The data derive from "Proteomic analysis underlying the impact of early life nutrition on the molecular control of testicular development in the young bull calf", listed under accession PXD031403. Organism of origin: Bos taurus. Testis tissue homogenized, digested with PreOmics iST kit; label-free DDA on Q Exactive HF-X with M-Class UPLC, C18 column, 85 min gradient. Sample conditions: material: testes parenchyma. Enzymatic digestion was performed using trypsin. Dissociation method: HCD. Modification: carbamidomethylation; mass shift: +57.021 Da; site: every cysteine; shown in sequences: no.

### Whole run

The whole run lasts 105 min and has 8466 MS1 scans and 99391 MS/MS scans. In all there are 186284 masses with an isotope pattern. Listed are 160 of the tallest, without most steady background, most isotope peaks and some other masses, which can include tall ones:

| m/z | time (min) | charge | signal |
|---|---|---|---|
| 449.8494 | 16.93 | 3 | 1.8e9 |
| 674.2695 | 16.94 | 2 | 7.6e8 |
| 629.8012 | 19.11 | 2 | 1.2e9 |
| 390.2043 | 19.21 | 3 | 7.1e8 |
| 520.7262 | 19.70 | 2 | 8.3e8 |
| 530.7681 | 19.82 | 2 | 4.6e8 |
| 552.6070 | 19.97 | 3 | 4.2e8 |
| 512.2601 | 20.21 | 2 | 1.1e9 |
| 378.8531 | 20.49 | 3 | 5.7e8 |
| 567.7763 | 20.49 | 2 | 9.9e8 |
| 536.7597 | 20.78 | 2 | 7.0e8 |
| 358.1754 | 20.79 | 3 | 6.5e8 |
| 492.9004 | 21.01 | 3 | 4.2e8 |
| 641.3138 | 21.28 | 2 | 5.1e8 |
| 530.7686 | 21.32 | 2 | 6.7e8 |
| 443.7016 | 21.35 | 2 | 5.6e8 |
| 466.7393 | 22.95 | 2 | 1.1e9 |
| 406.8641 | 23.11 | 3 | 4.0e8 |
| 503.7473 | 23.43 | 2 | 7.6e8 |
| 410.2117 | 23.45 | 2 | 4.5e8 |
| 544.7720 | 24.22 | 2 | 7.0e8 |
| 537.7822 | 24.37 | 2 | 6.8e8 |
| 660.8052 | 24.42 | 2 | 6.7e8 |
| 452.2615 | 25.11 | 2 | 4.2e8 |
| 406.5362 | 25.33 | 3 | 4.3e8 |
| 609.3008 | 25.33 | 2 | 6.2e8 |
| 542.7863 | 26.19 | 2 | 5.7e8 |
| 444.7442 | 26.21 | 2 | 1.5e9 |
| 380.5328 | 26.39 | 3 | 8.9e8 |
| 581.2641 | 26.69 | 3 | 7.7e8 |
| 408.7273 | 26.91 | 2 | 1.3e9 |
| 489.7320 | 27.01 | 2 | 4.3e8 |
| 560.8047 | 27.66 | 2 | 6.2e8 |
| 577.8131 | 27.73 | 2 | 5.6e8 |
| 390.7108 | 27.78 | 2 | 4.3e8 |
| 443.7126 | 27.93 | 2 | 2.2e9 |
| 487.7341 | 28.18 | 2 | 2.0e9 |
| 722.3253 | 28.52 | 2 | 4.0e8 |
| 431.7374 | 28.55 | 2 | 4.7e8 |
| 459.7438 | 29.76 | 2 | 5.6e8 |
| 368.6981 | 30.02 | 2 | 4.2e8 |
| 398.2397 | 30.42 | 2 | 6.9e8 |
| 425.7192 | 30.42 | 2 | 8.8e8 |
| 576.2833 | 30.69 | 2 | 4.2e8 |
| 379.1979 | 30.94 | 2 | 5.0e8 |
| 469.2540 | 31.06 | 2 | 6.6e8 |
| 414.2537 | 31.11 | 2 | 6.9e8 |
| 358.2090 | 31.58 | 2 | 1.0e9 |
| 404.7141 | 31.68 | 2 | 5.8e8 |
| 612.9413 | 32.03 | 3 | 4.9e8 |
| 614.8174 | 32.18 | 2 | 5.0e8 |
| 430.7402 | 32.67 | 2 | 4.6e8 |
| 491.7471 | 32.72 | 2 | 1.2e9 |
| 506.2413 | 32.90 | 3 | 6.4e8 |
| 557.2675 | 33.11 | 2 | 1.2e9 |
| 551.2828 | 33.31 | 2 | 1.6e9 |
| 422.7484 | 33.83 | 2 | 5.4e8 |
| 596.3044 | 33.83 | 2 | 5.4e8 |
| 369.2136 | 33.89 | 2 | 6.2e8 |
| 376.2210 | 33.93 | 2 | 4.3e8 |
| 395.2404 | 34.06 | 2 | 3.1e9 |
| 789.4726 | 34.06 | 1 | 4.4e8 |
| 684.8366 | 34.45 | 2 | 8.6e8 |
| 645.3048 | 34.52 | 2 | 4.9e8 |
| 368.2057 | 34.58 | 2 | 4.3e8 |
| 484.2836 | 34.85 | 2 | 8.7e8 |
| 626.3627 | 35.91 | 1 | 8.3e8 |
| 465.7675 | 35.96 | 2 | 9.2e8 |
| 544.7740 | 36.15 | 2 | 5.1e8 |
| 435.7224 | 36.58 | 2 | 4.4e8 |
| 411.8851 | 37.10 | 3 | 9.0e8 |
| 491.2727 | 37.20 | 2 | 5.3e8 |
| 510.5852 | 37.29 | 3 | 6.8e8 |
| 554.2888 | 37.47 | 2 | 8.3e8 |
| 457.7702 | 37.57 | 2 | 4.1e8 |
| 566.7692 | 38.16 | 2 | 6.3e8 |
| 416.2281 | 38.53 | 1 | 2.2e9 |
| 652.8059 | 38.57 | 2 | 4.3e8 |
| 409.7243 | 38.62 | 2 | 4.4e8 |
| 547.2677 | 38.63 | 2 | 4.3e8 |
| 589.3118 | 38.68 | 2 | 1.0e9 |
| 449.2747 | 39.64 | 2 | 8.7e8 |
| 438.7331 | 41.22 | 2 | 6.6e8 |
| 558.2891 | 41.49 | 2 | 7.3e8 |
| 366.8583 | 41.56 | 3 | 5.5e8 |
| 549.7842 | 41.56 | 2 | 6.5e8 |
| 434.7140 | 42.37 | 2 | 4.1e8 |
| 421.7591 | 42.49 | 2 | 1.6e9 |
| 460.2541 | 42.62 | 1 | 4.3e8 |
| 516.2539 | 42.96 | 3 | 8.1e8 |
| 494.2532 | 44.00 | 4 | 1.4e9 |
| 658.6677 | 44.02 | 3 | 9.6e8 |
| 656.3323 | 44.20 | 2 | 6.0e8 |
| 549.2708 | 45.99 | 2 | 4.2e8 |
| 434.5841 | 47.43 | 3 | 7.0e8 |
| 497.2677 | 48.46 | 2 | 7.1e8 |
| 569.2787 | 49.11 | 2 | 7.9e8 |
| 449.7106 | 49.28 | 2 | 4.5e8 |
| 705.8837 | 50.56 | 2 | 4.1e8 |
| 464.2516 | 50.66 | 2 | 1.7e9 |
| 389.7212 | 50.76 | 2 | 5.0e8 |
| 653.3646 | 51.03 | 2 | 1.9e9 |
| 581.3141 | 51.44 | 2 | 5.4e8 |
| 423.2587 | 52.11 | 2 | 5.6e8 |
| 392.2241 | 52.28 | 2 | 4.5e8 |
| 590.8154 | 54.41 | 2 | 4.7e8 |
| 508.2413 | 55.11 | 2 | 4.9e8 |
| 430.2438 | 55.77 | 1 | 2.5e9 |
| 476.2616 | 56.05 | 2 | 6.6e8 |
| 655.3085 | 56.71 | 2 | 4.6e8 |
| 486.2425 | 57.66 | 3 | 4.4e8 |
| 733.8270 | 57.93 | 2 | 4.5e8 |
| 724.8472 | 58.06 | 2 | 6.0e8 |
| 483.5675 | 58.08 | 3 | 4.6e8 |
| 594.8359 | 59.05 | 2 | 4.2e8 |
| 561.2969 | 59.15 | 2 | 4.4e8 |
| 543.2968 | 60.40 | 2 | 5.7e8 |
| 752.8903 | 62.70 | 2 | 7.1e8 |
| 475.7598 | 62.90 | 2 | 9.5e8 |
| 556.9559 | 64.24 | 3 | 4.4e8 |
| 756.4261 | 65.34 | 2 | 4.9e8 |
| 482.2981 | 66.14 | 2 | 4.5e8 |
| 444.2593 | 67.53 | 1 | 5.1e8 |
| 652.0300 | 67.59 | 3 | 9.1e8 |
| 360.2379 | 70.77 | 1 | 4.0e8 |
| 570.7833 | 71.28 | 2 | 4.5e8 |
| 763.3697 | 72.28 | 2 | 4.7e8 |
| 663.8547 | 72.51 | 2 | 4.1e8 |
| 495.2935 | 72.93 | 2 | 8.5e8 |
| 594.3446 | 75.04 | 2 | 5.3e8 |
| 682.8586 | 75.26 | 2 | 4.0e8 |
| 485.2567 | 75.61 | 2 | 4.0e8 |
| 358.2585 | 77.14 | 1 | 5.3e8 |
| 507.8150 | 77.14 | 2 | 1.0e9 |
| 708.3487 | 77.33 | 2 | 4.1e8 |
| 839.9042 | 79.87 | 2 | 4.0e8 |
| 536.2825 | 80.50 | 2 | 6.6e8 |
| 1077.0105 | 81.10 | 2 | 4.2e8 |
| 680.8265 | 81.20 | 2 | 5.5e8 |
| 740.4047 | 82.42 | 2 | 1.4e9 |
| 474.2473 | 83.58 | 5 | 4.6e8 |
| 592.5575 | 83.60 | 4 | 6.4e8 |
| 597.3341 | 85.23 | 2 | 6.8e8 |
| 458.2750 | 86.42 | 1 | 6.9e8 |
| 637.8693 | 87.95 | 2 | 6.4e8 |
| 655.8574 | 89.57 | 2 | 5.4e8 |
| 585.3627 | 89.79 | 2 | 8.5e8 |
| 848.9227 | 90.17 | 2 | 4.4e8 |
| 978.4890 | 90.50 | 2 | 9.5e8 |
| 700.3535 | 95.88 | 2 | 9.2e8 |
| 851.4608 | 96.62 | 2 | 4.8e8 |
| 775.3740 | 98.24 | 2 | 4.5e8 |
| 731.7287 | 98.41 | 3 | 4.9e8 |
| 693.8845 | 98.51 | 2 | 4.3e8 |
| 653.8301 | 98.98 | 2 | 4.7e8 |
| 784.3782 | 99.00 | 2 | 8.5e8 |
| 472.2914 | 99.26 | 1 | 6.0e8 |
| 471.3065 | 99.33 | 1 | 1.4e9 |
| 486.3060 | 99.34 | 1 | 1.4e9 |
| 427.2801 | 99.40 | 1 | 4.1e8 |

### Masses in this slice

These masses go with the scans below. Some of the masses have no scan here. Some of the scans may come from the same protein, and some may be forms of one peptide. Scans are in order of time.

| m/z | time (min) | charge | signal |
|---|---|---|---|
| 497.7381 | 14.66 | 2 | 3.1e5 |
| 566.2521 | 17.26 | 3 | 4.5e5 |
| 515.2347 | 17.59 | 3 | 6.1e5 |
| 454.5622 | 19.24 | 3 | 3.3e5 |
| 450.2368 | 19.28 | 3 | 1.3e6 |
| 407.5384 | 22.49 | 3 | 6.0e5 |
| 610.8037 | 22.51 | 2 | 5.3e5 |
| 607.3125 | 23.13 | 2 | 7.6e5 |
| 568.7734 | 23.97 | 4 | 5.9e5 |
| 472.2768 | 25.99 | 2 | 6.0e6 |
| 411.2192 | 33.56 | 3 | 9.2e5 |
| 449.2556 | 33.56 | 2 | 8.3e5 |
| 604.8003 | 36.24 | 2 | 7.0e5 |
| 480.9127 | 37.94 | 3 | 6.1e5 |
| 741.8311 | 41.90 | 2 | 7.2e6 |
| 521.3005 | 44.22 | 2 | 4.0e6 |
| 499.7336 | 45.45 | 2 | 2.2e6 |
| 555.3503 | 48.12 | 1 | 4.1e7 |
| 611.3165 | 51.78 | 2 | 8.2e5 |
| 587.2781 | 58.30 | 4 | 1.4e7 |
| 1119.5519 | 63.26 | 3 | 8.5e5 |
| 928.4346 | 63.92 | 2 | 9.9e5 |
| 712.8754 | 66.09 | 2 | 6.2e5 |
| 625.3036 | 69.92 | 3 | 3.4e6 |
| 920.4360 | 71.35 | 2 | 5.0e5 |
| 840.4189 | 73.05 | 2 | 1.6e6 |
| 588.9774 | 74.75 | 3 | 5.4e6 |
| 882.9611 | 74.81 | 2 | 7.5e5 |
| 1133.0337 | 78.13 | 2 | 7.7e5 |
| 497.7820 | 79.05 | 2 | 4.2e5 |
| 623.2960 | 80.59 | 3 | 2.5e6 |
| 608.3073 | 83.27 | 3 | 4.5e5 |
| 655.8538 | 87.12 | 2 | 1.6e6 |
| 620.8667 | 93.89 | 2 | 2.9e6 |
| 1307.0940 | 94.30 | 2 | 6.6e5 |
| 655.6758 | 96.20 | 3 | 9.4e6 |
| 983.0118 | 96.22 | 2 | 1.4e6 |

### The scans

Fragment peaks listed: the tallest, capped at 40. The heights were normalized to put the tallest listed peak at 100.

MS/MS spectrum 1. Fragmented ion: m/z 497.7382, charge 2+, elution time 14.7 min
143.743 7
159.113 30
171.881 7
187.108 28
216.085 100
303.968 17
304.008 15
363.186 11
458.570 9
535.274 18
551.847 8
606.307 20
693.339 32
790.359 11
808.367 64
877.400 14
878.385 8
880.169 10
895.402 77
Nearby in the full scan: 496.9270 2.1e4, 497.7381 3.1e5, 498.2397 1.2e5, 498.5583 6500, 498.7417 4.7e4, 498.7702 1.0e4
Peak assignments: 363.186 -> y3 +SEK | 535.274 -> y5 +TA | 606.307 -> y6 +A | 693.339 -> y7 +S | 808.367 -> y8 +D | 895.402 -> y9 +S | 187.108 -> b2 +VS | 790.359 -> y8-H2O | 877.400 -> y9-H2O | 878.385 -> y9-NH3 | 159.113 -> a2
Proposed sequence: VSDSATASEK
Confidence: secure
Other possibilities: none found
Source protein: Golgi reassembly stacking protein 2 (GORASP2, A0A3Q1MS08)

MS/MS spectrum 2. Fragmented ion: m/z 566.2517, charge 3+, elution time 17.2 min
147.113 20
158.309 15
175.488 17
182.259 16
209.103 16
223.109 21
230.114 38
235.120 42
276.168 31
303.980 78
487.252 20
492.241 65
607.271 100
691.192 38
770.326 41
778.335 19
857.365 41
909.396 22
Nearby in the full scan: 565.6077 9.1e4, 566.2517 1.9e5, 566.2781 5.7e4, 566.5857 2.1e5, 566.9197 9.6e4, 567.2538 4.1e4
Peak assignments: 276.168 -> y2 +TR | 492.241 -> y4 +SE | 607.271 -> y5 +D | 770.326 -> y6 +Y | 857.365 -> y7 +S | 230.114 -> b2 +TQ | 235.120 -> int PH
Proposed sequence: TQPHSSTTSYDSETR
Confidence: probable
Other possibilities: none found
Source protein: RING-type E3 ubiquitin transferase (RFWD3, F1MAV6)

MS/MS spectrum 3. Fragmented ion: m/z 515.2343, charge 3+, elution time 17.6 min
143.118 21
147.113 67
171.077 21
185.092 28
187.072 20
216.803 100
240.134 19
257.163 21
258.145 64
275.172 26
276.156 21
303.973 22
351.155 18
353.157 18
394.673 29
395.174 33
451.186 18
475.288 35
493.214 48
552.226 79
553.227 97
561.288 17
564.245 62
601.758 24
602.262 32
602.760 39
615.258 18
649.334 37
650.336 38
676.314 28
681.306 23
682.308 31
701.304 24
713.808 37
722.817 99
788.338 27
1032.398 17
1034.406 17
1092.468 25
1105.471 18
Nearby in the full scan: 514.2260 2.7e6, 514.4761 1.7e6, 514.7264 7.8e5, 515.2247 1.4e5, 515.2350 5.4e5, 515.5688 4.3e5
Peak assignments: 147.113 -> y1 +K | 276.156 -> y2 +E | 561.288 -> y5 +GVE | 676.314 -> y6 +N[+0.9840] | 1092.468 -> y10 | 722.817 -> y14++ | 258.145 -> y2-H2O | 788.338 -> y7-NH3 | 394.673 -> y7-NH3++ | 713.808 -> y14-H2O++ | 353.157 -> int GSAH
Proposed sequence: VGSAHSEAEN[+0.9840]GVEEK
Confidence: secure
Other possibilities: none found
Source protein: GRAM domain containing 2B (GRAMD2B, A0AAA9SJB7)

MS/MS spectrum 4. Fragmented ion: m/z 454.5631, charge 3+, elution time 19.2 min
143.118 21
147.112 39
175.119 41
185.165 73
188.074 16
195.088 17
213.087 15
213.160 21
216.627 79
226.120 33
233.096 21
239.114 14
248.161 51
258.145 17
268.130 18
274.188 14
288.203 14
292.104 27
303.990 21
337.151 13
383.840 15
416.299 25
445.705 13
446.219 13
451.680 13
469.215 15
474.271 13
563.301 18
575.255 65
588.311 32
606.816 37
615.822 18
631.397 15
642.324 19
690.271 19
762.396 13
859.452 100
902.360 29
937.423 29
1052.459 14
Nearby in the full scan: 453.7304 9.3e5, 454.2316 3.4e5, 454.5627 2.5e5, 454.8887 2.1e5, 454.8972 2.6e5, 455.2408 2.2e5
Peak assignments: 147.112 -> y1 +K | 762.396 -> y7 | 859.452 -> y8 +P | 615.822 -> y11++ +ENK | 258.145 -> y2-NH3 | 606.816 -> y11-H2O++ | 233.096 -> a2
Proposed sequence: MENKPASSELQK
Confidence: probable
Other possibilities: none found
Source protein: Peptidyl-glycine alpha-amidating monooxygenase (PAM, P10731)

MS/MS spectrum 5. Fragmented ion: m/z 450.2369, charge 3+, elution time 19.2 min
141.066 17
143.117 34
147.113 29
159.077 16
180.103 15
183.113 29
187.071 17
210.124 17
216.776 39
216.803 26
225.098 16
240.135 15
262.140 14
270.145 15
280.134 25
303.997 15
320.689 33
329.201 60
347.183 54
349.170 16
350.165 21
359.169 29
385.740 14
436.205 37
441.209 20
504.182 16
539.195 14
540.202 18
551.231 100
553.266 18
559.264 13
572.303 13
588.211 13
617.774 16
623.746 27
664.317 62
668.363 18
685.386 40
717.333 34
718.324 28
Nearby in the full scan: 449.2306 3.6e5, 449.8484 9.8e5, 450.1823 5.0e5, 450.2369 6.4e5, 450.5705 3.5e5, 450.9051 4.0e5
Peak assignments: 147.113 -> y1 +K | 262.140 -> y2 +D | 349.170 -> y3 +S | 436.205 -> y4 +S | 551.231 -> y5 +D | 664.317 -> y6 +I | 572.303 -> b5 | 685.386 -> b6 +I | 668.363 -> b6-NH3
Proposed sequence: KKEEGIIDSSDK
Confidence: secure
Other possibilities: none found
Source protein: Eukaryotic translation initiation factor 5 (EIF5, F1N0F7)

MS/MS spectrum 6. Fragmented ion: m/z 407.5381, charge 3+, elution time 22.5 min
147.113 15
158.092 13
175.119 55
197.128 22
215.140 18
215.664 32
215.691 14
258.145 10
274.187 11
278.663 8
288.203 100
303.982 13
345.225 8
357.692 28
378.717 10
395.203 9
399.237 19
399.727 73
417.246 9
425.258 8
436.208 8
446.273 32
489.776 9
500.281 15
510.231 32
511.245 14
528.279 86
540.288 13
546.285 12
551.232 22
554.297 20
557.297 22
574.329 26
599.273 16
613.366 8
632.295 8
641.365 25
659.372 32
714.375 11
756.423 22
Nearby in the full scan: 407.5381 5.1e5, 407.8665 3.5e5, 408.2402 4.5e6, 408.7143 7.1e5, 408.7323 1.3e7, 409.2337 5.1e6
Compared with scan 5, this peptide measures about 128.10 Da lighter. Recurring here: scan 5's y1, y4 and y5. Moved by the same mass: scan 5's b6 to 557.297 (b5 here).
Peak assignments: 147.113 -> y1 +K | 436.208 -> y4 +SSD | 551.232 -> y5 +D | 258.145 -> b2 +KE | 557.297 -> b5 +EGI
Proposed sequence: KEEGIIDSSDK
Confidence: probable
Other possibilities: none found
Source protein: Eukaryotic translation initiation factor 5 (EIF5, F1N0F7)

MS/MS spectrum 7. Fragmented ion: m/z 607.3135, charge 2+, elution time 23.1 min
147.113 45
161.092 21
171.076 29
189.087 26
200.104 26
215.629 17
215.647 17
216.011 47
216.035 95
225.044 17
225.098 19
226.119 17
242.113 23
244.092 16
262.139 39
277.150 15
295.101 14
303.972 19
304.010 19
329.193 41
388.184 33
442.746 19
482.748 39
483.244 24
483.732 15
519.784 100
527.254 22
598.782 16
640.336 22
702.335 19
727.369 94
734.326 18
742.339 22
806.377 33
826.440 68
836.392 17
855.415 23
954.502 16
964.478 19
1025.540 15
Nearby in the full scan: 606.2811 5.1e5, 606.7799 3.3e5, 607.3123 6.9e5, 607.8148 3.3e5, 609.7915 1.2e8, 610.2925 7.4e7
Peak assignments: 147.113 -> y1 +K | 527.254 -> y5 | 640.336 -> y6 +L | 727.369 -> y7 +S | 826.440 -> y8 +V | 954.502 -> y9 +Q | 1025.540 -> y10 +A | 189.087 -> b2 +TS | 388.184 -> b4 +AQ | 171.076 -> b2-H2O | 242.113 -> b3-H2O | 855.415 -> b9-H2O | 161.092 -> a2 | 244.092 -> int ADG
Proposed sequence: TSAQVSLADGHK
Confidence: secure
Other possibilities: none found
Source protein: von Willebrand factor A domain-containing protein 5A (VWA5A, F1N0E6)

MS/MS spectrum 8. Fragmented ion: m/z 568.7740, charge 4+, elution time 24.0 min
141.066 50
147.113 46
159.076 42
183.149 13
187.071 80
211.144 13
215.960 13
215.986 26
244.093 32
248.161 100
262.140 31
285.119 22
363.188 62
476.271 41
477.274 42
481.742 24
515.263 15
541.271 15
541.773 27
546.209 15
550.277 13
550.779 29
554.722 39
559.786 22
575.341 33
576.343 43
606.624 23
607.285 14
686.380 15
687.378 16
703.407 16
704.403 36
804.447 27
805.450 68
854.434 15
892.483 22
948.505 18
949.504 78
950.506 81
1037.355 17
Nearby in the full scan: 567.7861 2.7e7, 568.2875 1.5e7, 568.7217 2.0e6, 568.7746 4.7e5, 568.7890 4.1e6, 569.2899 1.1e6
Peak assignments: 147.113 -> y1 +K | 606.624 -> y16+++
Proposed sequence: QPASAPTSTDHQPHPNYPAQK
Confidence: uncertain
Other possibilities: FASSGDDVKIWDASSMTLVDK (outside chance)
Source protein: Zinc finger MYND-type containing 8 (ZMYND8, A0A3Q1NC60), if the peptide is right

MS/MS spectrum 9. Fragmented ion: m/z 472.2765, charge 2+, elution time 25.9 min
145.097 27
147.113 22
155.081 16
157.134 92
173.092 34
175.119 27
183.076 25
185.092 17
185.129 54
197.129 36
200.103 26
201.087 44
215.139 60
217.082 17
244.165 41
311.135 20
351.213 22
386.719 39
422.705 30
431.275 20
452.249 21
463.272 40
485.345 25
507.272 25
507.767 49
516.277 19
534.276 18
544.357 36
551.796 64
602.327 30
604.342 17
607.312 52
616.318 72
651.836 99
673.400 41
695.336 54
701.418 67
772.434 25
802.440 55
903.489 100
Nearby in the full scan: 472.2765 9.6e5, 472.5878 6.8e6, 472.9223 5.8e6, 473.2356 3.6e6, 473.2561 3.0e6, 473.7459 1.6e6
Peak assignments: 147.113 -> y1 +K | 244.165 -> y2 +P | 485.345 -> y4 +LK | 701.418 -> y6 +SE | 351.213 -> y6++ | 215.139 -> a2 | 463.272 -> precursor-H2O++
Proposed sequence: ELSELKPK
Confidence: secure
Other possibilities: none found
Source protein: Cysteine and histidine-rich domain-containing protein 1 (CHORDC1, Q29RL2)
Probably mixed in: LAEAQTEELRQK (3+), giving 185.129 -> b2 | 431.275 -> y3 | 544.357 -> y4 | 673.400 -> y5 | 802.440 -> y6 | 903.489 -> y7

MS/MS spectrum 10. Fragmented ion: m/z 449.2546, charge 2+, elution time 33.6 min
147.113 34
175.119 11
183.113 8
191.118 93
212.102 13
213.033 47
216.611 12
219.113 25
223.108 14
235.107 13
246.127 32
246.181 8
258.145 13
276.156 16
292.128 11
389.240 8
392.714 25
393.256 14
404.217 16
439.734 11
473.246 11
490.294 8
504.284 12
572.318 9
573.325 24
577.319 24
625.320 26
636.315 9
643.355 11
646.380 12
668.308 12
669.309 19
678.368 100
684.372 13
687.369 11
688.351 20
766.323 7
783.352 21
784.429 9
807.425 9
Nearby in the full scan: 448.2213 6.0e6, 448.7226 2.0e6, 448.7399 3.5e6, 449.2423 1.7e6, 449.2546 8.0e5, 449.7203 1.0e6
Peak assignments: 147.113 -> y1 +K | 573.325 -> y5 | 687.369 -> y6 +N | 392.714 -> y7++ +P | 504.284 -> b5-NH3
Proposed sequence: LPNPVETK
Confidence: probable
Other possibilities: none found
Source protein: Zinc finger MYND-type containing 8 (ZMYND8, A0A3Q1NC60)

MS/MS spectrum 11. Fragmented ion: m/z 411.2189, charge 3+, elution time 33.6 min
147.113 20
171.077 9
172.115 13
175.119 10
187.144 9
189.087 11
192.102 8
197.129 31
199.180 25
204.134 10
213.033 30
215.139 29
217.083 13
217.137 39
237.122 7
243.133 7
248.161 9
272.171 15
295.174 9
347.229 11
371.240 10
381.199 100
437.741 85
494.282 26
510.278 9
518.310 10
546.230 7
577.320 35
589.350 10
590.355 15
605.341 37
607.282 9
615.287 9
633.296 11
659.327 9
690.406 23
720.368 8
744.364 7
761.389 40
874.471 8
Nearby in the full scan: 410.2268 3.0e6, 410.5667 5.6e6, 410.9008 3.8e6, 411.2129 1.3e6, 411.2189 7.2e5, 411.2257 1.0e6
Peak assignments: 175.119 -> y1 +R | 272.171 -> y2 +P | 510.278 -> y4 +TH | 237.122 -> a2
Proposed sequence: YTLGTSVTHPR
Confidence: probable
Other possibilities: none found
Source protein: SURP and G-patch domain containing 2 (SUGP2, A0AAA9T8H1)

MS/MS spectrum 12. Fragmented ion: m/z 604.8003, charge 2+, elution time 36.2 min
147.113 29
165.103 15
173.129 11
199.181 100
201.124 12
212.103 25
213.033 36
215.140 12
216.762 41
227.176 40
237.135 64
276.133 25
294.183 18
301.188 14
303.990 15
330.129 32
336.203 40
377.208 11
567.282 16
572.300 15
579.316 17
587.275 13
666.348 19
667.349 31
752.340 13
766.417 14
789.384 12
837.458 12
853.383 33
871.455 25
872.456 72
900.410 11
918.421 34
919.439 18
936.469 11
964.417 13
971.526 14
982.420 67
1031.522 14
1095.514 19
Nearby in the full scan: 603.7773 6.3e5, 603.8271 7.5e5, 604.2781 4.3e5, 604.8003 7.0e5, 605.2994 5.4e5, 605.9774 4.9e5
Peak assignments: 147.113 -> y1 +K | 377.208 -> y3 +TE | 752.340 -> y6 +M[+15.9949]PM | 853.383 -> y7 +T | 982.420 -> y8 +E | 1095.514 -> y9 +L | 227.176 -> b2 +IL | 587.275 -> y5-H2O | 789.384 -> y7-CH4SO | 964.417 -> y8-H2O | 199.181 -> a2
Proposed sequence: ILETM[+15.9949]PMTEK
Confidence: uncertain
Other possibilities: ILETMPM[+15.9949]TEK (uncertain)
Source protein: Acyl-CoA-binding domain-containing protein 5 (ACBD5, P07106)

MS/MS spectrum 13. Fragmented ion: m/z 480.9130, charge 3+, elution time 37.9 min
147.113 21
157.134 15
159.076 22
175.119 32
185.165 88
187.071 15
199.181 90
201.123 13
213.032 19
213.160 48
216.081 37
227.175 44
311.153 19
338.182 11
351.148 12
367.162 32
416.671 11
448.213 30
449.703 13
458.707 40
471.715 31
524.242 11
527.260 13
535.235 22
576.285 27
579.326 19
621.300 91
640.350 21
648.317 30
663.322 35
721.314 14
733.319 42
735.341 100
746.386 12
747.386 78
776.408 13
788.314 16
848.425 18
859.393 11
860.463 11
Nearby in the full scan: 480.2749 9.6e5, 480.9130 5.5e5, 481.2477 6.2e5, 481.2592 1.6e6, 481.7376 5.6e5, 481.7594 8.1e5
Peak assignments: 175.119 -> y1 +R | 448.213 -> y4 +SAD | 576.285 -> y5 +Q | 527.260 -> b4 | 640.350 -> b5 +L | 848.425 -> b7-NH3
Proposed sequence: FLHELPQQSADR
Confidence: probable
Other possibilities: none found
Source protein: Stimulator of interferon genes protein (STING1, Q2KI99)

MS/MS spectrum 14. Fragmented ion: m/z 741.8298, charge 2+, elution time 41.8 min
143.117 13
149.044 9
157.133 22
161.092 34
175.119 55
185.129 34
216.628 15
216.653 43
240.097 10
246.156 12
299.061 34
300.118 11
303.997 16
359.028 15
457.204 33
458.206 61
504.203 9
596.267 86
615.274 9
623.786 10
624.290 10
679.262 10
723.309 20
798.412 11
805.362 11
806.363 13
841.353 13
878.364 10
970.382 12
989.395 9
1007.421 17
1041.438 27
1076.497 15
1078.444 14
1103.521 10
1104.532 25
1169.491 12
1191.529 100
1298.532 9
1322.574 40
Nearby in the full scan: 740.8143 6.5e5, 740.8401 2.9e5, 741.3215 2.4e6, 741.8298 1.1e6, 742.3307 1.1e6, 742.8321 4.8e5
Peak assignments: none made
Proposed sequence: not identified

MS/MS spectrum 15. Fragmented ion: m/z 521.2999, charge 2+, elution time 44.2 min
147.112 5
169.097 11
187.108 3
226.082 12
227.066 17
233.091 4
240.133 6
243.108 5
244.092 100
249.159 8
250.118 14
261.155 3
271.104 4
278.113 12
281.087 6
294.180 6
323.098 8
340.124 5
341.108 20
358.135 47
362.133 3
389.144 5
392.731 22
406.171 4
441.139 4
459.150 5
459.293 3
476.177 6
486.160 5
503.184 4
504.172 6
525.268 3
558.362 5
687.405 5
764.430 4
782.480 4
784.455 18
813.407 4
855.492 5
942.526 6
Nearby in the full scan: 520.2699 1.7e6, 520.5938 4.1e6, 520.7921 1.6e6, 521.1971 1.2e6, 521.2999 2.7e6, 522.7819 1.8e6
Peak assignments: 147.112 -> y1 +K | 459.293 -> y5 | 558.362 -> y6 +V | 687.405 -> y7 +E | 784.455 -> y8 +P | 392.731 -> y8++ | 855.492 -> y9 +A | 942.526 -> y10 +S | 187.108 -> b2 +VS | 169.097 -> b2-H2O | 240.133 -> b3-H2O | 525.268 -> int PEVGAA
Proposed sequence: VSAPEVGAAIK
Confidence: secure
Other possibilities: none found
Source protein: Telomeric repeat-binding factor 2-interacting protein 1 (TERF2IP, Q0VCT3)

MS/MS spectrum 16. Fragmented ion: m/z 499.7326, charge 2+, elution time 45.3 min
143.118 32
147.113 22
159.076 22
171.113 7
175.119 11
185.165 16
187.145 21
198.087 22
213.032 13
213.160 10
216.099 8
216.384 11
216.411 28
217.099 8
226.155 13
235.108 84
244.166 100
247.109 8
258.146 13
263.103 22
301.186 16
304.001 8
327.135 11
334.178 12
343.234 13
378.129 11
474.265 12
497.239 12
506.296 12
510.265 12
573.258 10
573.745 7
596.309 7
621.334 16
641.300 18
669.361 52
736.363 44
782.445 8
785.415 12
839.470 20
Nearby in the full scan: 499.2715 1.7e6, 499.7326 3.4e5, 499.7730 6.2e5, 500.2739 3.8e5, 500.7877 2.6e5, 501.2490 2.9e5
Peak assignments: 147.113 -> y1 +K | 474.265 -> y4 +AQQ | 621.334 -> y5 +F | 736.363 -> y6 +D | 263.103 -> b2 +DF | 378.129 -> b3 +D | 258.146 -> y2-NH3 | 235.108 -> a2
Proposed sequence: DFDFAQQK
Confidence: secure
Other possibilities: none found
Source protein: SURP and G-patch domain containing 2 (SUGP2, A0AAA9T8H1)

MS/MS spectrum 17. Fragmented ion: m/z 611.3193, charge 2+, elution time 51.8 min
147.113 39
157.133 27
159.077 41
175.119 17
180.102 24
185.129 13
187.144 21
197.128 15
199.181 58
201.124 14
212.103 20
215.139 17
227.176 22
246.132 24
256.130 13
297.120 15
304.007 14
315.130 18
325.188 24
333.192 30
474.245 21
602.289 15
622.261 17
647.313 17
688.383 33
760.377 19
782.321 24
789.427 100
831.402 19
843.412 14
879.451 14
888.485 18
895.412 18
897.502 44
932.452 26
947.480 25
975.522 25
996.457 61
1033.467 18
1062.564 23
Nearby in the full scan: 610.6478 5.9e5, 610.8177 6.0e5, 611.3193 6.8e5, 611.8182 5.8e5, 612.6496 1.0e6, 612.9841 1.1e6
Peak assignments: 147.113 -> y1 +K | 333.192 -> y2 +W | 688.383 -> y6 | 789.427 -> y7 +T | 888.485 -> y8 +V | 975.522 -> y9 +S | 1062.564 -> y10 +S | 159.077 -> b2 +SA | 315.130 -> b4-H2O
Proposed sequence: SASSVTGNALWK at M+1
Confidence: secure
Other possibilities: none found
Source protein: Telomeric repeat-binding factor 2-interacting protein 1 (TERF2IP, Q0VCT3)

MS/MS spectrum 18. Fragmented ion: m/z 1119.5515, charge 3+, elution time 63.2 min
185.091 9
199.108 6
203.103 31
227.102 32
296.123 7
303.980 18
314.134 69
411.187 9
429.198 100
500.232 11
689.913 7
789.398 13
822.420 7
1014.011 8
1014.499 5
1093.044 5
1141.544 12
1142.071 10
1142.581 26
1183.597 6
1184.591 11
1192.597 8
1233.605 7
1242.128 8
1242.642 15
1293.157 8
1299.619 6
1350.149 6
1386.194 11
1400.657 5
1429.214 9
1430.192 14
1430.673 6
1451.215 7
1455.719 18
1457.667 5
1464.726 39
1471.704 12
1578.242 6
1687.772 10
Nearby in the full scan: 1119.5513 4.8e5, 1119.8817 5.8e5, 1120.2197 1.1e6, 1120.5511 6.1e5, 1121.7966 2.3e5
Peak assignments: 203.103 -> y2 +SP | 429.198 -> y4 +PE | 500.232 -> y5 +A | 1141.544 -> b11 | 1299.619 -> b13 +SA | 1400.657 -> b14 +T | 1471.704 -> b15 +A | 1687.772 -> b17 +SE | 1142.071 -> b23++ | 1192.597 -> b24++ +T | 1242.128 -> b25++ +V | 1350.149 -> b27++ +TD | 1429.214 -> b29++ +AS | 1464.726 -> b30++ +A | 185.091 -> y2-H2O | 314.134 -> y3-H2O | 411.187 -> y4-H2O | 822.420 -> b8-H2O | 1183.597 -> b24-H2O++ | 1233.605 -> b25-NH3++ | 1455.719 -> b30-H2O++ | 199.108 -> int PE-CO | 227.102 -> int PE | 1142.581 -> b23++ isotope
Proposed sequence: APATVEDRVSDSATASEKPISAVTVTDASAPESP
Confidence: probable
Other possibilities: none found
Source protein: Golgi reassembly stacking protein 2 (GORASP2, A0A3Q1MS08)

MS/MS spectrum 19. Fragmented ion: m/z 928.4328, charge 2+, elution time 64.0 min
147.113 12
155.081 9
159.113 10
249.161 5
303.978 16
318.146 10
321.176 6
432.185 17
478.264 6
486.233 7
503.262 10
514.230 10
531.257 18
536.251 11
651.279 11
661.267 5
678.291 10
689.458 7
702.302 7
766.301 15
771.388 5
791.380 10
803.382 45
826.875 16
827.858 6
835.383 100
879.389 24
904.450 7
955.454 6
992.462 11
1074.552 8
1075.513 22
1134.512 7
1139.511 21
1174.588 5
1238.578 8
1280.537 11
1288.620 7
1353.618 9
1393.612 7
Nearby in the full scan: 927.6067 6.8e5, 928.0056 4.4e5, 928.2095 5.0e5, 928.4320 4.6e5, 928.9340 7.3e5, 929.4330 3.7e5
Peak assignments: 147.113 -> y1 +K | 536.251 -> y4 +NM[+15.9949]Q | 651.279 -> y5 +D | 766.301 -> y6 +D | 879.389 -> y7 +L | 1139.511 -> y9 +M[+15.9949]I | 1238.578 -> y10 +V | 835.383 -> y14++ | 702.302 -> y6-CH4SO | 1075.513 -> y9-CH4SO | 1288.620 -> y11-CH4SO | 803.382 -> y14-CH4SO++ | 826.875 -> y14-NH3++ | 486.233 -> b5-H2O | 159.113 -> a2 | 155.081 -> int PG | 318.146 -> int PGY | 531.257 -> int PGYNV | 678.291 -> int PGYNVM[+15.9949]
Proposed sequence: SVPGYNVM[+15.9949]ILDDNM[+15.9949]QK
Confidence: secure
Other possibilities: none found
Source protein: Acyl-CoA synthetase short-chain family member 3, mitochondrial (ACSS3, A7MB45)

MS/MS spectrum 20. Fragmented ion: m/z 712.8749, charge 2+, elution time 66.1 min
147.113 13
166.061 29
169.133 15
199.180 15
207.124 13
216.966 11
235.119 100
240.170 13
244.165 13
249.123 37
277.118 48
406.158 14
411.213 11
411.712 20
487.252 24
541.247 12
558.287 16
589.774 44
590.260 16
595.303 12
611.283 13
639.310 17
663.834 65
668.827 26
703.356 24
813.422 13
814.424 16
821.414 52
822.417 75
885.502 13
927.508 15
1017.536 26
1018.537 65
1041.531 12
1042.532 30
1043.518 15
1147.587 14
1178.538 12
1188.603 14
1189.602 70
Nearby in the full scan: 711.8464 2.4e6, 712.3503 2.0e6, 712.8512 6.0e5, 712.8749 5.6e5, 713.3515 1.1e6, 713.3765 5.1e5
Peak assignments: 147.113 -> y1 +K | 487.252 -> y4 +PNE | 558.287 -> y5 +A | 885.502 -> y8 +TLI | 249.123 -> b2 +FT | 1017.536 -> b10-H2O
Proposed sequence: FTGAYTLIAPNEK
Confidence: probable
Other possibilities: none found
Source protein: Epithelial stromal interaction 1 (EPSTI1, A0AAA9TSQ8)

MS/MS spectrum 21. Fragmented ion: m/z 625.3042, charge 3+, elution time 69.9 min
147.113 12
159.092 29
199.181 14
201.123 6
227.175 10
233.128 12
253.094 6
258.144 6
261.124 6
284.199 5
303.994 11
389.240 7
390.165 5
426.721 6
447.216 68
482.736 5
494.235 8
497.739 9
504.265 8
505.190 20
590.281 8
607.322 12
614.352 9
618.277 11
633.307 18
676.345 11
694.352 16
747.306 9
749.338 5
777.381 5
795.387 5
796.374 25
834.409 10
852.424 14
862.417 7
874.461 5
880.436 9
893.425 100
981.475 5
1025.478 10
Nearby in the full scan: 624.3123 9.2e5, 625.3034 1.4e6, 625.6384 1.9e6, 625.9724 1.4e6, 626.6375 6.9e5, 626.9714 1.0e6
Peak assignments: 147.113 -> y1 +K | 389.240 -> y3 +IE | 504.265 -> y4 +D | 633.307 -> y5 +E | 796.374 -> y6 +Y | 893.425 -> y7 +P | 447.216 -> y7++ | 497.739 -> y8++ +T | 494.235 -> b4 | 607.322 -> b5 +L | 694.352 -> b6 +S | 880.436 -> b7 +W | 981.475 -> b8 +T | 258.144 -> y2-H2O | 676.345 -> b6-H2O | 862.417 -> b7-H2O | 482.736 -> b8-NH3++ | 201.123 -> int LS | 233.128 -> int PY-CO | 253.094 -> int HD | 261.124 -> int PY | 390.165 -> int PYE | 505.190 -> int PYED | 618.277 -> int PYEDI | 159.092 -> immonium W
Proposed sequence: LQHDLSWTPYEDIEK
Confidence: secure
Other possibilities: none found
Source protein: Chromosome 3 C1orf50 homolog (C3H1orf50, A0AAA9S6E2)

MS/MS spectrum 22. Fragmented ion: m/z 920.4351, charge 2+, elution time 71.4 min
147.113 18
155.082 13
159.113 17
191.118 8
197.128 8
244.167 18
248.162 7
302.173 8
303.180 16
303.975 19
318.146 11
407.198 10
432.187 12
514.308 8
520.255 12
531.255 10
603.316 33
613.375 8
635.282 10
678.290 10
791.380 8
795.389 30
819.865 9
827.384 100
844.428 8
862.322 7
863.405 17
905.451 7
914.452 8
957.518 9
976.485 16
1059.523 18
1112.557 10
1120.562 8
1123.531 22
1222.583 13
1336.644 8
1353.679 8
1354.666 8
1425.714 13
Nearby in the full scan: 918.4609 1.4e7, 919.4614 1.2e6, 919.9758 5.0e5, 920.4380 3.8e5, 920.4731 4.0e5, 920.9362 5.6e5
Against scan 19, the neutral mass is about 16.00 Da lighter. The peaks in common include scan 19's y1. Moved by the same mass: that scan's y4 to 520.255, y5 to 635.282, y7 to 863.405, y9 to 1123.531, y10 to 1222.583.
Peak assignments: 147.113 -> y1 +K | 520.255 -> y4 +NMQ | 635.282 -> y5 +D | 863.405 -> y7 +LD | 976.485 -> y8 +I | 1123.531 -> y9 +M[+15.9949] | 1222.583 -> y10 +V | 1336.644 -> y11 +N | 827.384 -> y14++ +PGY | 1059.523 -> y9-CH4SO | 795.389 -> y14-CH4SO++ | 159.113 -> a2 | 155.082 -> int PG | 197.128 -> int VP | 318.146 -> int PGY | 432.187 -> int PGYN | 531.255 -> int PGYNV | 678.290 -> int PGYNVM[+15.9949]
Proposed sequence: SVPGYNVM[+15.9949]ILDDNMQK
Confidence: secure
Other possibilities: none found
Source protein: Acyl-CoA synthetase short-chain family member 3, mitochondrial (ACSS3, A7MB45)

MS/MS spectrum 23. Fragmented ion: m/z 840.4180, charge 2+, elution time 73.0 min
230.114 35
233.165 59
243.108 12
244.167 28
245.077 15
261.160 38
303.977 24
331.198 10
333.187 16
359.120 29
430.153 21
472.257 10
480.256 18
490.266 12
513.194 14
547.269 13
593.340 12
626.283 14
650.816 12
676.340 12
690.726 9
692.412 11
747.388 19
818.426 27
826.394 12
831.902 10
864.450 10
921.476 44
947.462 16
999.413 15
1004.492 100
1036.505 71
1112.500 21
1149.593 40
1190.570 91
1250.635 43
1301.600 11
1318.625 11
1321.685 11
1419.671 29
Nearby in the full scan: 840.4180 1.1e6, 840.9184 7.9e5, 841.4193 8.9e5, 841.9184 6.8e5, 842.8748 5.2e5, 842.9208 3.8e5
Peak assignments: 244.167 -> y2 +PK | 331.198 -> y3 +S | 547.269 -> y5 +ES | 747.388 -> y7 +SL | 818.426 -> y8 +A | 947.462 -> y9 +E | 1004.492 -> y10 +G | 1190.570 -> y11 +W | 1318.625 -> y12 +Q | 1419.671 -> y13 +T | 261.160 -> b2 +FI | 490.266 -> b4 +TQ | 676.340 -> b5 +W | 1301.600 -> y12-NH3 | 650.816 -> y12-H2O++ | 472.257 -> b4-H2O | 233.165 -> a2 | 831.902 -> precursor-NH3++ | 230.114 -> int TQ
Proposed sequence: FITQWGEASLESSPK
Confidence: secure
Other possibilities: none found
Source protein: Peptidyl-glycine alpha-amidating monooxygenase (PAM, P10731)

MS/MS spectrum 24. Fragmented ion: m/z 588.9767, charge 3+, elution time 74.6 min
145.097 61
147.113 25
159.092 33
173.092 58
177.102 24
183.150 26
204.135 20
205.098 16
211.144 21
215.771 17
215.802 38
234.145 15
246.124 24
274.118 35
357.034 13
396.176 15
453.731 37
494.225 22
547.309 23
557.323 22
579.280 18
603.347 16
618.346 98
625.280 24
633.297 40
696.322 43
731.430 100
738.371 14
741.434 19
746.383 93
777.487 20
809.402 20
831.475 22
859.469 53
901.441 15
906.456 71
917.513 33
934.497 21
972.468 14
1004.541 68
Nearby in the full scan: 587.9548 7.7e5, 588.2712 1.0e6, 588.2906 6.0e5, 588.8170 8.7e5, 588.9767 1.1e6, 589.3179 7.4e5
Peak assignments: 147.113 -> y1 +K | 625.280 -> y5 | 696.322 -> y6 +A | 809.402 -> y7 +L | 906.456 -> y8 +P | 453.731 -> y8++ | 633.297 -> b5 | 746.383 -> b6 +I | 859.469 -> b7 +I | 831.475 -> a7
Proposed sequence: FAREEIIPLAAEYDK
Confidence: secure
Other possibilities: none found
Source protein: Medium-chain specific acyl-CoA dehydrogenase, mitochondrial (ACADM, Q3SZB4)

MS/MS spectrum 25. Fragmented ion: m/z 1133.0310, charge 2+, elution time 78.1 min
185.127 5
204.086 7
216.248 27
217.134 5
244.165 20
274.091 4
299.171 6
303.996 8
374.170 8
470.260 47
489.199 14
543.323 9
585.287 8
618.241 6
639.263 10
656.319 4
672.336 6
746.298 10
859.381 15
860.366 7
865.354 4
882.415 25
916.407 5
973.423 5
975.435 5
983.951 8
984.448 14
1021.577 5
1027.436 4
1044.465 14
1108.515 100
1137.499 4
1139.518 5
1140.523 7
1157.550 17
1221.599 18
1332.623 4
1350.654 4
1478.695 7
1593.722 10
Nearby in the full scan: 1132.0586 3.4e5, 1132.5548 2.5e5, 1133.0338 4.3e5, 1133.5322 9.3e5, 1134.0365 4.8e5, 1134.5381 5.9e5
Peak assignments: 244.165 -> y2 +PK | 470.260 -> y4 +PE | 585.287 -> y5 +D | 656.319 -> y6 +A | 882.415 -> y8 +PE | 1108.515 -> y10 +PE | 1221.599 -> y11 +L | 1478.695 -> y13 +EQ | 1593.722 -> y14 +D | 983.951 -> y17++ +PFE | 185.127 -> b2 +AL | 299.171 -> b3 +N | 672.336 -> b6 +PFE | 916.407 -> b8 +DE | 1044.465 -> b9 +Q | 1157.550 -> b10 +L | 1332.623 -> y12-NH3 | 975.435 -> y17-NH3++ | 1027.436 -> b9-NH3 | 1139.518 -> b10-H2O | 1140.523 -> b10-NH3 | 374.170 -> int PFE | 489.199 -> int PFED | 618.241 -> int PFEDE | 639.263 -> int PEPEAD | 746.298 -> int PFEDEQ | 984.448 -> y17++ isotope
Proposed sequence: ALNPFEDEQLPEPEADPEPK
Confidence: secure
Other possibilities: none found
Source protein: Rab11 family-interacting protein 1 (RAB11FIP1, E1BKQ2)

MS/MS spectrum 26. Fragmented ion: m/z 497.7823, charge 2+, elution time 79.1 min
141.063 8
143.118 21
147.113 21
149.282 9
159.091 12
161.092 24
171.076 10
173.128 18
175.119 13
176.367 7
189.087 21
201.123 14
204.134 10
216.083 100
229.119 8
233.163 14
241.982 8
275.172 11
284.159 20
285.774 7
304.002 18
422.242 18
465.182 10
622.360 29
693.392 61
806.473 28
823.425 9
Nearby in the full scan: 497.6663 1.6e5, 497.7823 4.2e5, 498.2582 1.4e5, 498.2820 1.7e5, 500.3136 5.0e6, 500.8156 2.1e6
Peak assignments: 147.113 -> y1 +K | 204.134 -> y2 +G | 275.172 -> y3 +A | 422.242 -> y4 +F | 622.360 -> y6 +SL | 693.392 -> y7 +A | 806.473 -> y8 +L | 189.087 -> b2 +TS | 171.076 -> b2-H2O | 284.159 -> b3-H2O | 161.092 -> a2 | 173.128 -> int SL-CO | 201.123 -> int SL
Proposed sequence: TSLASLFAGK
Confidence: secure
Other possibilities: none found
Source protein: GTP-binding protein (REM1, Q29RP3)

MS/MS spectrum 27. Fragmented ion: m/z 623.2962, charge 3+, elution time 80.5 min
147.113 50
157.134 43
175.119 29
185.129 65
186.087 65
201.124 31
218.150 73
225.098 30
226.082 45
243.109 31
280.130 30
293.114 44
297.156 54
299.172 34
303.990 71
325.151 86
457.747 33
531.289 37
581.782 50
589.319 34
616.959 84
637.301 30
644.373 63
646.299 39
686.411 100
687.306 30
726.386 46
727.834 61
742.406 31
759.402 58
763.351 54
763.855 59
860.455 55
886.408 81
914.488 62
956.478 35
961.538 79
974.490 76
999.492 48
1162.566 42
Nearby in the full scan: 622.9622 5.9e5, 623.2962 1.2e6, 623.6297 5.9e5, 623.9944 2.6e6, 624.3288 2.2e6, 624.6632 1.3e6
Peak assignments: 147.113 -> y1 +K | 218.150 -> y2 +A | 589.319 -> y5 +LEE | 886.408 -> y7 +CH | 999.492 -> y8 +L | 1162.566 -> y9 +Y | 581.782 -> y9++ | 646.299 -> y10++ +E | 727.834 -> y11++ +Y | 763.351 -> y12++ +A | 243.109 -> b2 +QN | 201.124 -> y2-NH3 | 637.301 -> y10-H2O++ | 225.098 -> b2-H2O | 226.082 -> b2-NH3 | 325.151 -> b3-NH3 | 687.306 -> b6-H2O | 616.959 -> precursor-H2O+++ | 293.114 -> int YE | 763.855 -> y12++ isotope
Proposed sequence: QNVAYEYLCHLEEAK at M+1
Confidence: probable
Other possibilities: none found
Source protein: Ras GTPase-activating-like protein IQGAP1 (IQGAP1, A0A3Q1MIB0)
Probably mixed in: ANLQIDQLNTDLNLER (3+), giving 175.119 -> y1 | 186.087 -> b2 | 299.172 -> b3 | 531.289 -> y4 | 644.373 -> y5 | 759.402 -> y6 | 974.490 -> y8

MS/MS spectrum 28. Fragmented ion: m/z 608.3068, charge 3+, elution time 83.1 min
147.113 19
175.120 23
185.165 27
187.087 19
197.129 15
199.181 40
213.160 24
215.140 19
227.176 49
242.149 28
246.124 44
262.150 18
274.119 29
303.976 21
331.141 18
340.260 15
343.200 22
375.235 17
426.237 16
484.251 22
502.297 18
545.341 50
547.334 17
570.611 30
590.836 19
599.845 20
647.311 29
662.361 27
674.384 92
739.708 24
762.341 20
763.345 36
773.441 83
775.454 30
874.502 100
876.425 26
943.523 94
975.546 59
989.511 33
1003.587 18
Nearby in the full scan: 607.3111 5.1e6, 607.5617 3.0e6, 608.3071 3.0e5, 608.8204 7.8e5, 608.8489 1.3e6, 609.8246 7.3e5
Peak assignments: 175.120 -> y1 +R | 547.334 -> y4 +FKP | 662.361 -> y5 +D | 775.454 -> y6 +I | 874.502 -> y7 +V | 570.611 -> y14+++ | 1003.587 -> y8-H2O | 502.297 -> y8-H2O++
Proposed sequence: LPM[+15.9949]DEEAFVIDFKPR
Confidence: probable
Other possibilities: none found
Source protein: Peptidyl-glycine alpha-amidating monooxygenase (PAM, P10731)
Probably mixed in: LLLLDYPPDR (2+), giving 227.176 -> b2 | 340.260 -> b3 | 484.251 -> y4 | 647.311 -> y5 | 762.341 -> y6

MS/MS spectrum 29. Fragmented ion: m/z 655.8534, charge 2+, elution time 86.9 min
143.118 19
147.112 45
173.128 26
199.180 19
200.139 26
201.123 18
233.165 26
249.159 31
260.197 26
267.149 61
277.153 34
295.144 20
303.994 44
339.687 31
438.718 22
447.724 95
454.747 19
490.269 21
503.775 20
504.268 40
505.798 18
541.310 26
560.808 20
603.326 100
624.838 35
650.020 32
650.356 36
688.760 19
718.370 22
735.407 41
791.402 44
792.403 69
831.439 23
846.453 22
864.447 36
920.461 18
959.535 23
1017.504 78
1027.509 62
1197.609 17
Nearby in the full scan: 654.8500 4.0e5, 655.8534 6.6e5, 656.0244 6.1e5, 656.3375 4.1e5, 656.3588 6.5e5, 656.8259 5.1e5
Peak assignments: 147.112 -> y1 +K | 260.197 -> y2 +L | 735.407 -> y6 | 864.447 -> y7 +E | 1027.509 -> y8 +Y | 1197.609 -> y10 +GI | 718.370 -> y6-NH3 | 143.118 -> a2
Proposed sequence: LGIYEWTSTLK
Confidence: secure
Other possibilities: none found
Source protein: Alpha-galactosidase (GLA, E1B725)

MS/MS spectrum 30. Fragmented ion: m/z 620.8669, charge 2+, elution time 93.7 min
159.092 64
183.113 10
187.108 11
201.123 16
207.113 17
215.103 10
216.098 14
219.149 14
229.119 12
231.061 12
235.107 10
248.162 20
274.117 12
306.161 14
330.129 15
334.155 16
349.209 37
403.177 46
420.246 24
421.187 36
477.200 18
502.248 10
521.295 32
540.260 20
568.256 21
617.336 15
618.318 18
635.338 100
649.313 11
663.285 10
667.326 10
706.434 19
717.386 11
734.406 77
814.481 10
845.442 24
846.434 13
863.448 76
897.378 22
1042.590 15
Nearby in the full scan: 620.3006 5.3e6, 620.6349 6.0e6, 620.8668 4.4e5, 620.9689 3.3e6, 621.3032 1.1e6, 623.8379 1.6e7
Peak assignments: 814.481 -> y7 | 1042.590 -> y9 +DI
Proposed sequence: VVDIIDQLVAR
Confidence: uncertain
Other possibilities: none found
Source protein: SURP and G-patch domain containing 2 (SUGP2, A0AAA9T8H1), if the peptide is right

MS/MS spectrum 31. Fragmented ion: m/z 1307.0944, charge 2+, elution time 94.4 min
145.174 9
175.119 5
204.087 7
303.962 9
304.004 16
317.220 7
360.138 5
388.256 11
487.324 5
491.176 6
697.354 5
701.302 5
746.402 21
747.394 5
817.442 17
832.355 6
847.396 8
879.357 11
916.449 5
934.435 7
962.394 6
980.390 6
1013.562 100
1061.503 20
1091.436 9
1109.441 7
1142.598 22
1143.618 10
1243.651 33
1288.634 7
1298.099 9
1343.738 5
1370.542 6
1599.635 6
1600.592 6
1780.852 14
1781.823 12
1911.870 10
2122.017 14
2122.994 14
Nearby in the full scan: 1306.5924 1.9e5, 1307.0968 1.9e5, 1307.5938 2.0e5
Peak assignments: 317.220 -> y3 +GIK | 388.256 -> y4 +A | 487.324 -> y5 +V | 746.402 -> y8 +GSD | 817.442 -> y9 +A | 1013.562 -> y11 +PV | 1142.598 -> y12 +E | 1243.651 -> y13 +T | 360.138 -> b3 +TEE | 1370.542 -> b11 | 1298.099 -> precursor-H2O++
Proposed sequence: TEEPLM[+15.9949]CAYCVTEPVAGSDVAGIK
Confidence: favoured
Other possibilities: TEEP[+15.9949]LMCAYCVTEPVAGSDVAGIK (outside chance)
Source protein: Medium-chain specific acyl-CoA dehydrogenase, mitochondrial (ACADM, Q3SZB4)

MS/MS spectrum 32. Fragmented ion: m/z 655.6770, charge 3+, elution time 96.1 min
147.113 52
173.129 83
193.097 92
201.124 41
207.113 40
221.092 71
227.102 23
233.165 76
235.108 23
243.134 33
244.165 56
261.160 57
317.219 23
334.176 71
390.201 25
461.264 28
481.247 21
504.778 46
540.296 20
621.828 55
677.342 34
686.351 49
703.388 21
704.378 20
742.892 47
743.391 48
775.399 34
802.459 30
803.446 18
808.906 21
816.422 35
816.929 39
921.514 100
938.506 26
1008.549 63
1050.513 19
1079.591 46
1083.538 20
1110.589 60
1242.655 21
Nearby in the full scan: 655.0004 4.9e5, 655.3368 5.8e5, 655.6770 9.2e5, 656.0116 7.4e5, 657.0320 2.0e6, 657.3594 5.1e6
Peak assignments: 147.113 -> y1 +K | 317.219 -> y3 +AV | 921.514 -> y9 | 461.264 -> y9++ | 1008.549 -> y10 +S | 504.778 -> y10++ | 1079.591 -> y11 +A | 540.296 -> y11++ | 1242.655 -> y12 +Y | 621.828 -> y12++ | 686.351 -> y13++ +E | 742.892 -> y14++ +L | 816.422 -> y15++ +F | 221.092 -> b2 +GY | 334.176 -> b3 +I | 481.247 -> b4 +F | 677.342 -> y13-H2O++ | 193.097 -> a2 | 207.113 -> int YA-CO | 233.165 -> int IF-CO | 235.108 -> int YA | 243.134 -> int LE | 261.160 -> int IF | 390.201 -> int FLE | 743.391 -> y14++ isotope | 816.929 -> y15++ isotope
Proposed sequence: GYIFLEYASPAHALDAVK
Confidence: secure
Other possibilities: none found
Source protein: Eukaryotic translation initiation factor 3 subunit B (EIF3B, A7MB16)

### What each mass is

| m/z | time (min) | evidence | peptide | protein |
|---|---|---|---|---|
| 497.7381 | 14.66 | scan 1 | VSDSATASEK | GORASP2 |
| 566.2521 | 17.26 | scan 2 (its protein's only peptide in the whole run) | TQPHSSTTSYDSETR | RFWD3 (rests on one peptide) |
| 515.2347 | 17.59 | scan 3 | VGSAHSEAEN[+0.9840]GVEEK | GRAMD2B |
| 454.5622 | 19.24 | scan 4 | MENKPASSELQK | PAM |
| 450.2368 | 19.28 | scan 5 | KKEEGIIDSSDK | EIF5 |
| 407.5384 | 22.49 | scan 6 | KEEGIIDSSDK | EIF5 |
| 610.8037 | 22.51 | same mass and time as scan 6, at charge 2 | KEEGIIDSSDK | EIF5 |
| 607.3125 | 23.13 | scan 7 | TSAQVSLADGHK | VWA5A |
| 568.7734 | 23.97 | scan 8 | QPASAPTSTDHQPHPNYPAQK (only a guess) | ZMYND8, if the peptide is right |
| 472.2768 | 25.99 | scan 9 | ELSELKPK | CHORDC1 |
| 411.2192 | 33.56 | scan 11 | YTLGTSVTHPR | SUGP2 |
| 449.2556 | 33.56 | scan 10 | LPNPVETK | ZMYND8 |
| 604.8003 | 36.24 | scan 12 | ILETM[+15.9949]PMTEK (site uncertain) | ACBD5 |
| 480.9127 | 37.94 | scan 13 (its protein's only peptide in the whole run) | FLHELPQQSADR | STING1 (rests on one peptide) |
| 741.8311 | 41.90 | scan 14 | not assigned | - |
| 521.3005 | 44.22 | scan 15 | VSAPEVGAAIK | TERF2IP |
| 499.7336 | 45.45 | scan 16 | DFDFAQQK | SUGP2 |
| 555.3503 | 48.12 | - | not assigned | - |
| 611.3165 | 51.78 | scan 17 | SASSVTGNALWK at M+1 | TERF2IP |
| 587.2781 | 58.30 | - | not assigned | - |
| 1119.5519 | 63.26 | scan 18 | APATVEDRVSDSATASEKPISAVTVTDASAPESP | GORASP2 |
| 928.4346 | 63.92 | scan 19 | SVPGYNVM[+15.9949]ILDDNM[+15.9949]QK | ACSS3 |
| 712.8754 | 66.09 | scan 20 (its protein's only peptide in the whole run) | FTGAYTLIAPNEK | EPSTI1 (rests on one peptide) |
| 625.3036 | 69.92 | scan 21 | LQHDLSWTPYEDIEK | C3H1orf50 |
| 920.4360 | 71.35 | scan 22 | SVPGYNVM[+15.9949]ILDDNMQK | ACSS3 |
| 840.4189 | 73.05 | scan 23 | FITQWGEASLESSPK | PAM |
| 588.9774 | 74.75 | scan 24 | FAREEIIPLAAEYDK | ACADM |
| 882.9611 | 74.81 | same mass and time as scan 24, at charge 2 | FAREEIIPLAAEYDK | ACADM |
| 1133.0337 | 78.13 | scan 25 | ALNPFEDEQLPEPEADPEPK | RAB11FIP1 |
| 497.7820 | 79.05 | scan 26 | TSLASLFAGK | REM1 |
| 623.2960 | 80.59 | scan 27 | QNVAYEYLCHLEEAK at M+1 | IQGAP1 |
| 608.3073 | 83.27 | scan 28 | LPM[+15.9949]DEEAFVIDFKPR | PAM |
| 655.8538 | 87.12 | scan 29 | LGIYEWTSTLK | GLA |
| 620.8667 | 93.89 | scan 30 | VVDIIDQLVAR (uncertain) | SUGP2, if the peptide is right |
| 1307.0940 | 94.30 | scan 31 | TEEPLM[+15.9949]CAYCVTEPVAGSDVAGIK (site uncertain) | ACADM |
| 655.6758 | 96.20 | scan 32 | GYIFLEYASPAHALDAVK | EIF3B |
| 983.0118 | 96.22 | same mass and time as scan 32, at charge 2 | GYIFLEYASPAHALDAVK | EIF3B |

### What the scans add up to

- Scans 1 and 18: 2 peptides of Golgi reassembly stacking protein 2 (GORASP2, A0A3Q1MS08). These scans cover residues 451-484 of its 484 residues.
- Scans 4, 23 and 28: 3 peptides of Peptidyl-glycine alpha-amidating monooxygenase (PAM, P10731). These scans cover residues 81-95, 665-679 and 838-849 of its 972 residues.
- Scans 5 and 6: 2 peptides of Eukaryotic translation initiation factor 5 (EIF5, F1N0F7). These scans cover residues 248-259 of its 429 residues.
- Scans 11 and 16: 2 peptides of SURP and G-patch domain containing 2 (SUGP2, A0AAA9T8H1). These scans cover residues 84-94 and 1037-1044 of its 1118 residues. Scan 30 may belong here too.
- Scans 15 and 17: 2 peptides of Telomeric repeat-binding factor 2-interacting protein 1 (TERF2IP, Q0VCT3). These scans cover residues 156-167 and 306-316 of its 399 residues.
- Scans 24 and 31: 2 peptides of Medium-chain specific acyl-CoA dehydrogenase, mitochondrial (ACADM, Q3SZB4). These scans cover residues 55-69 and 150-173 of its 421 residues.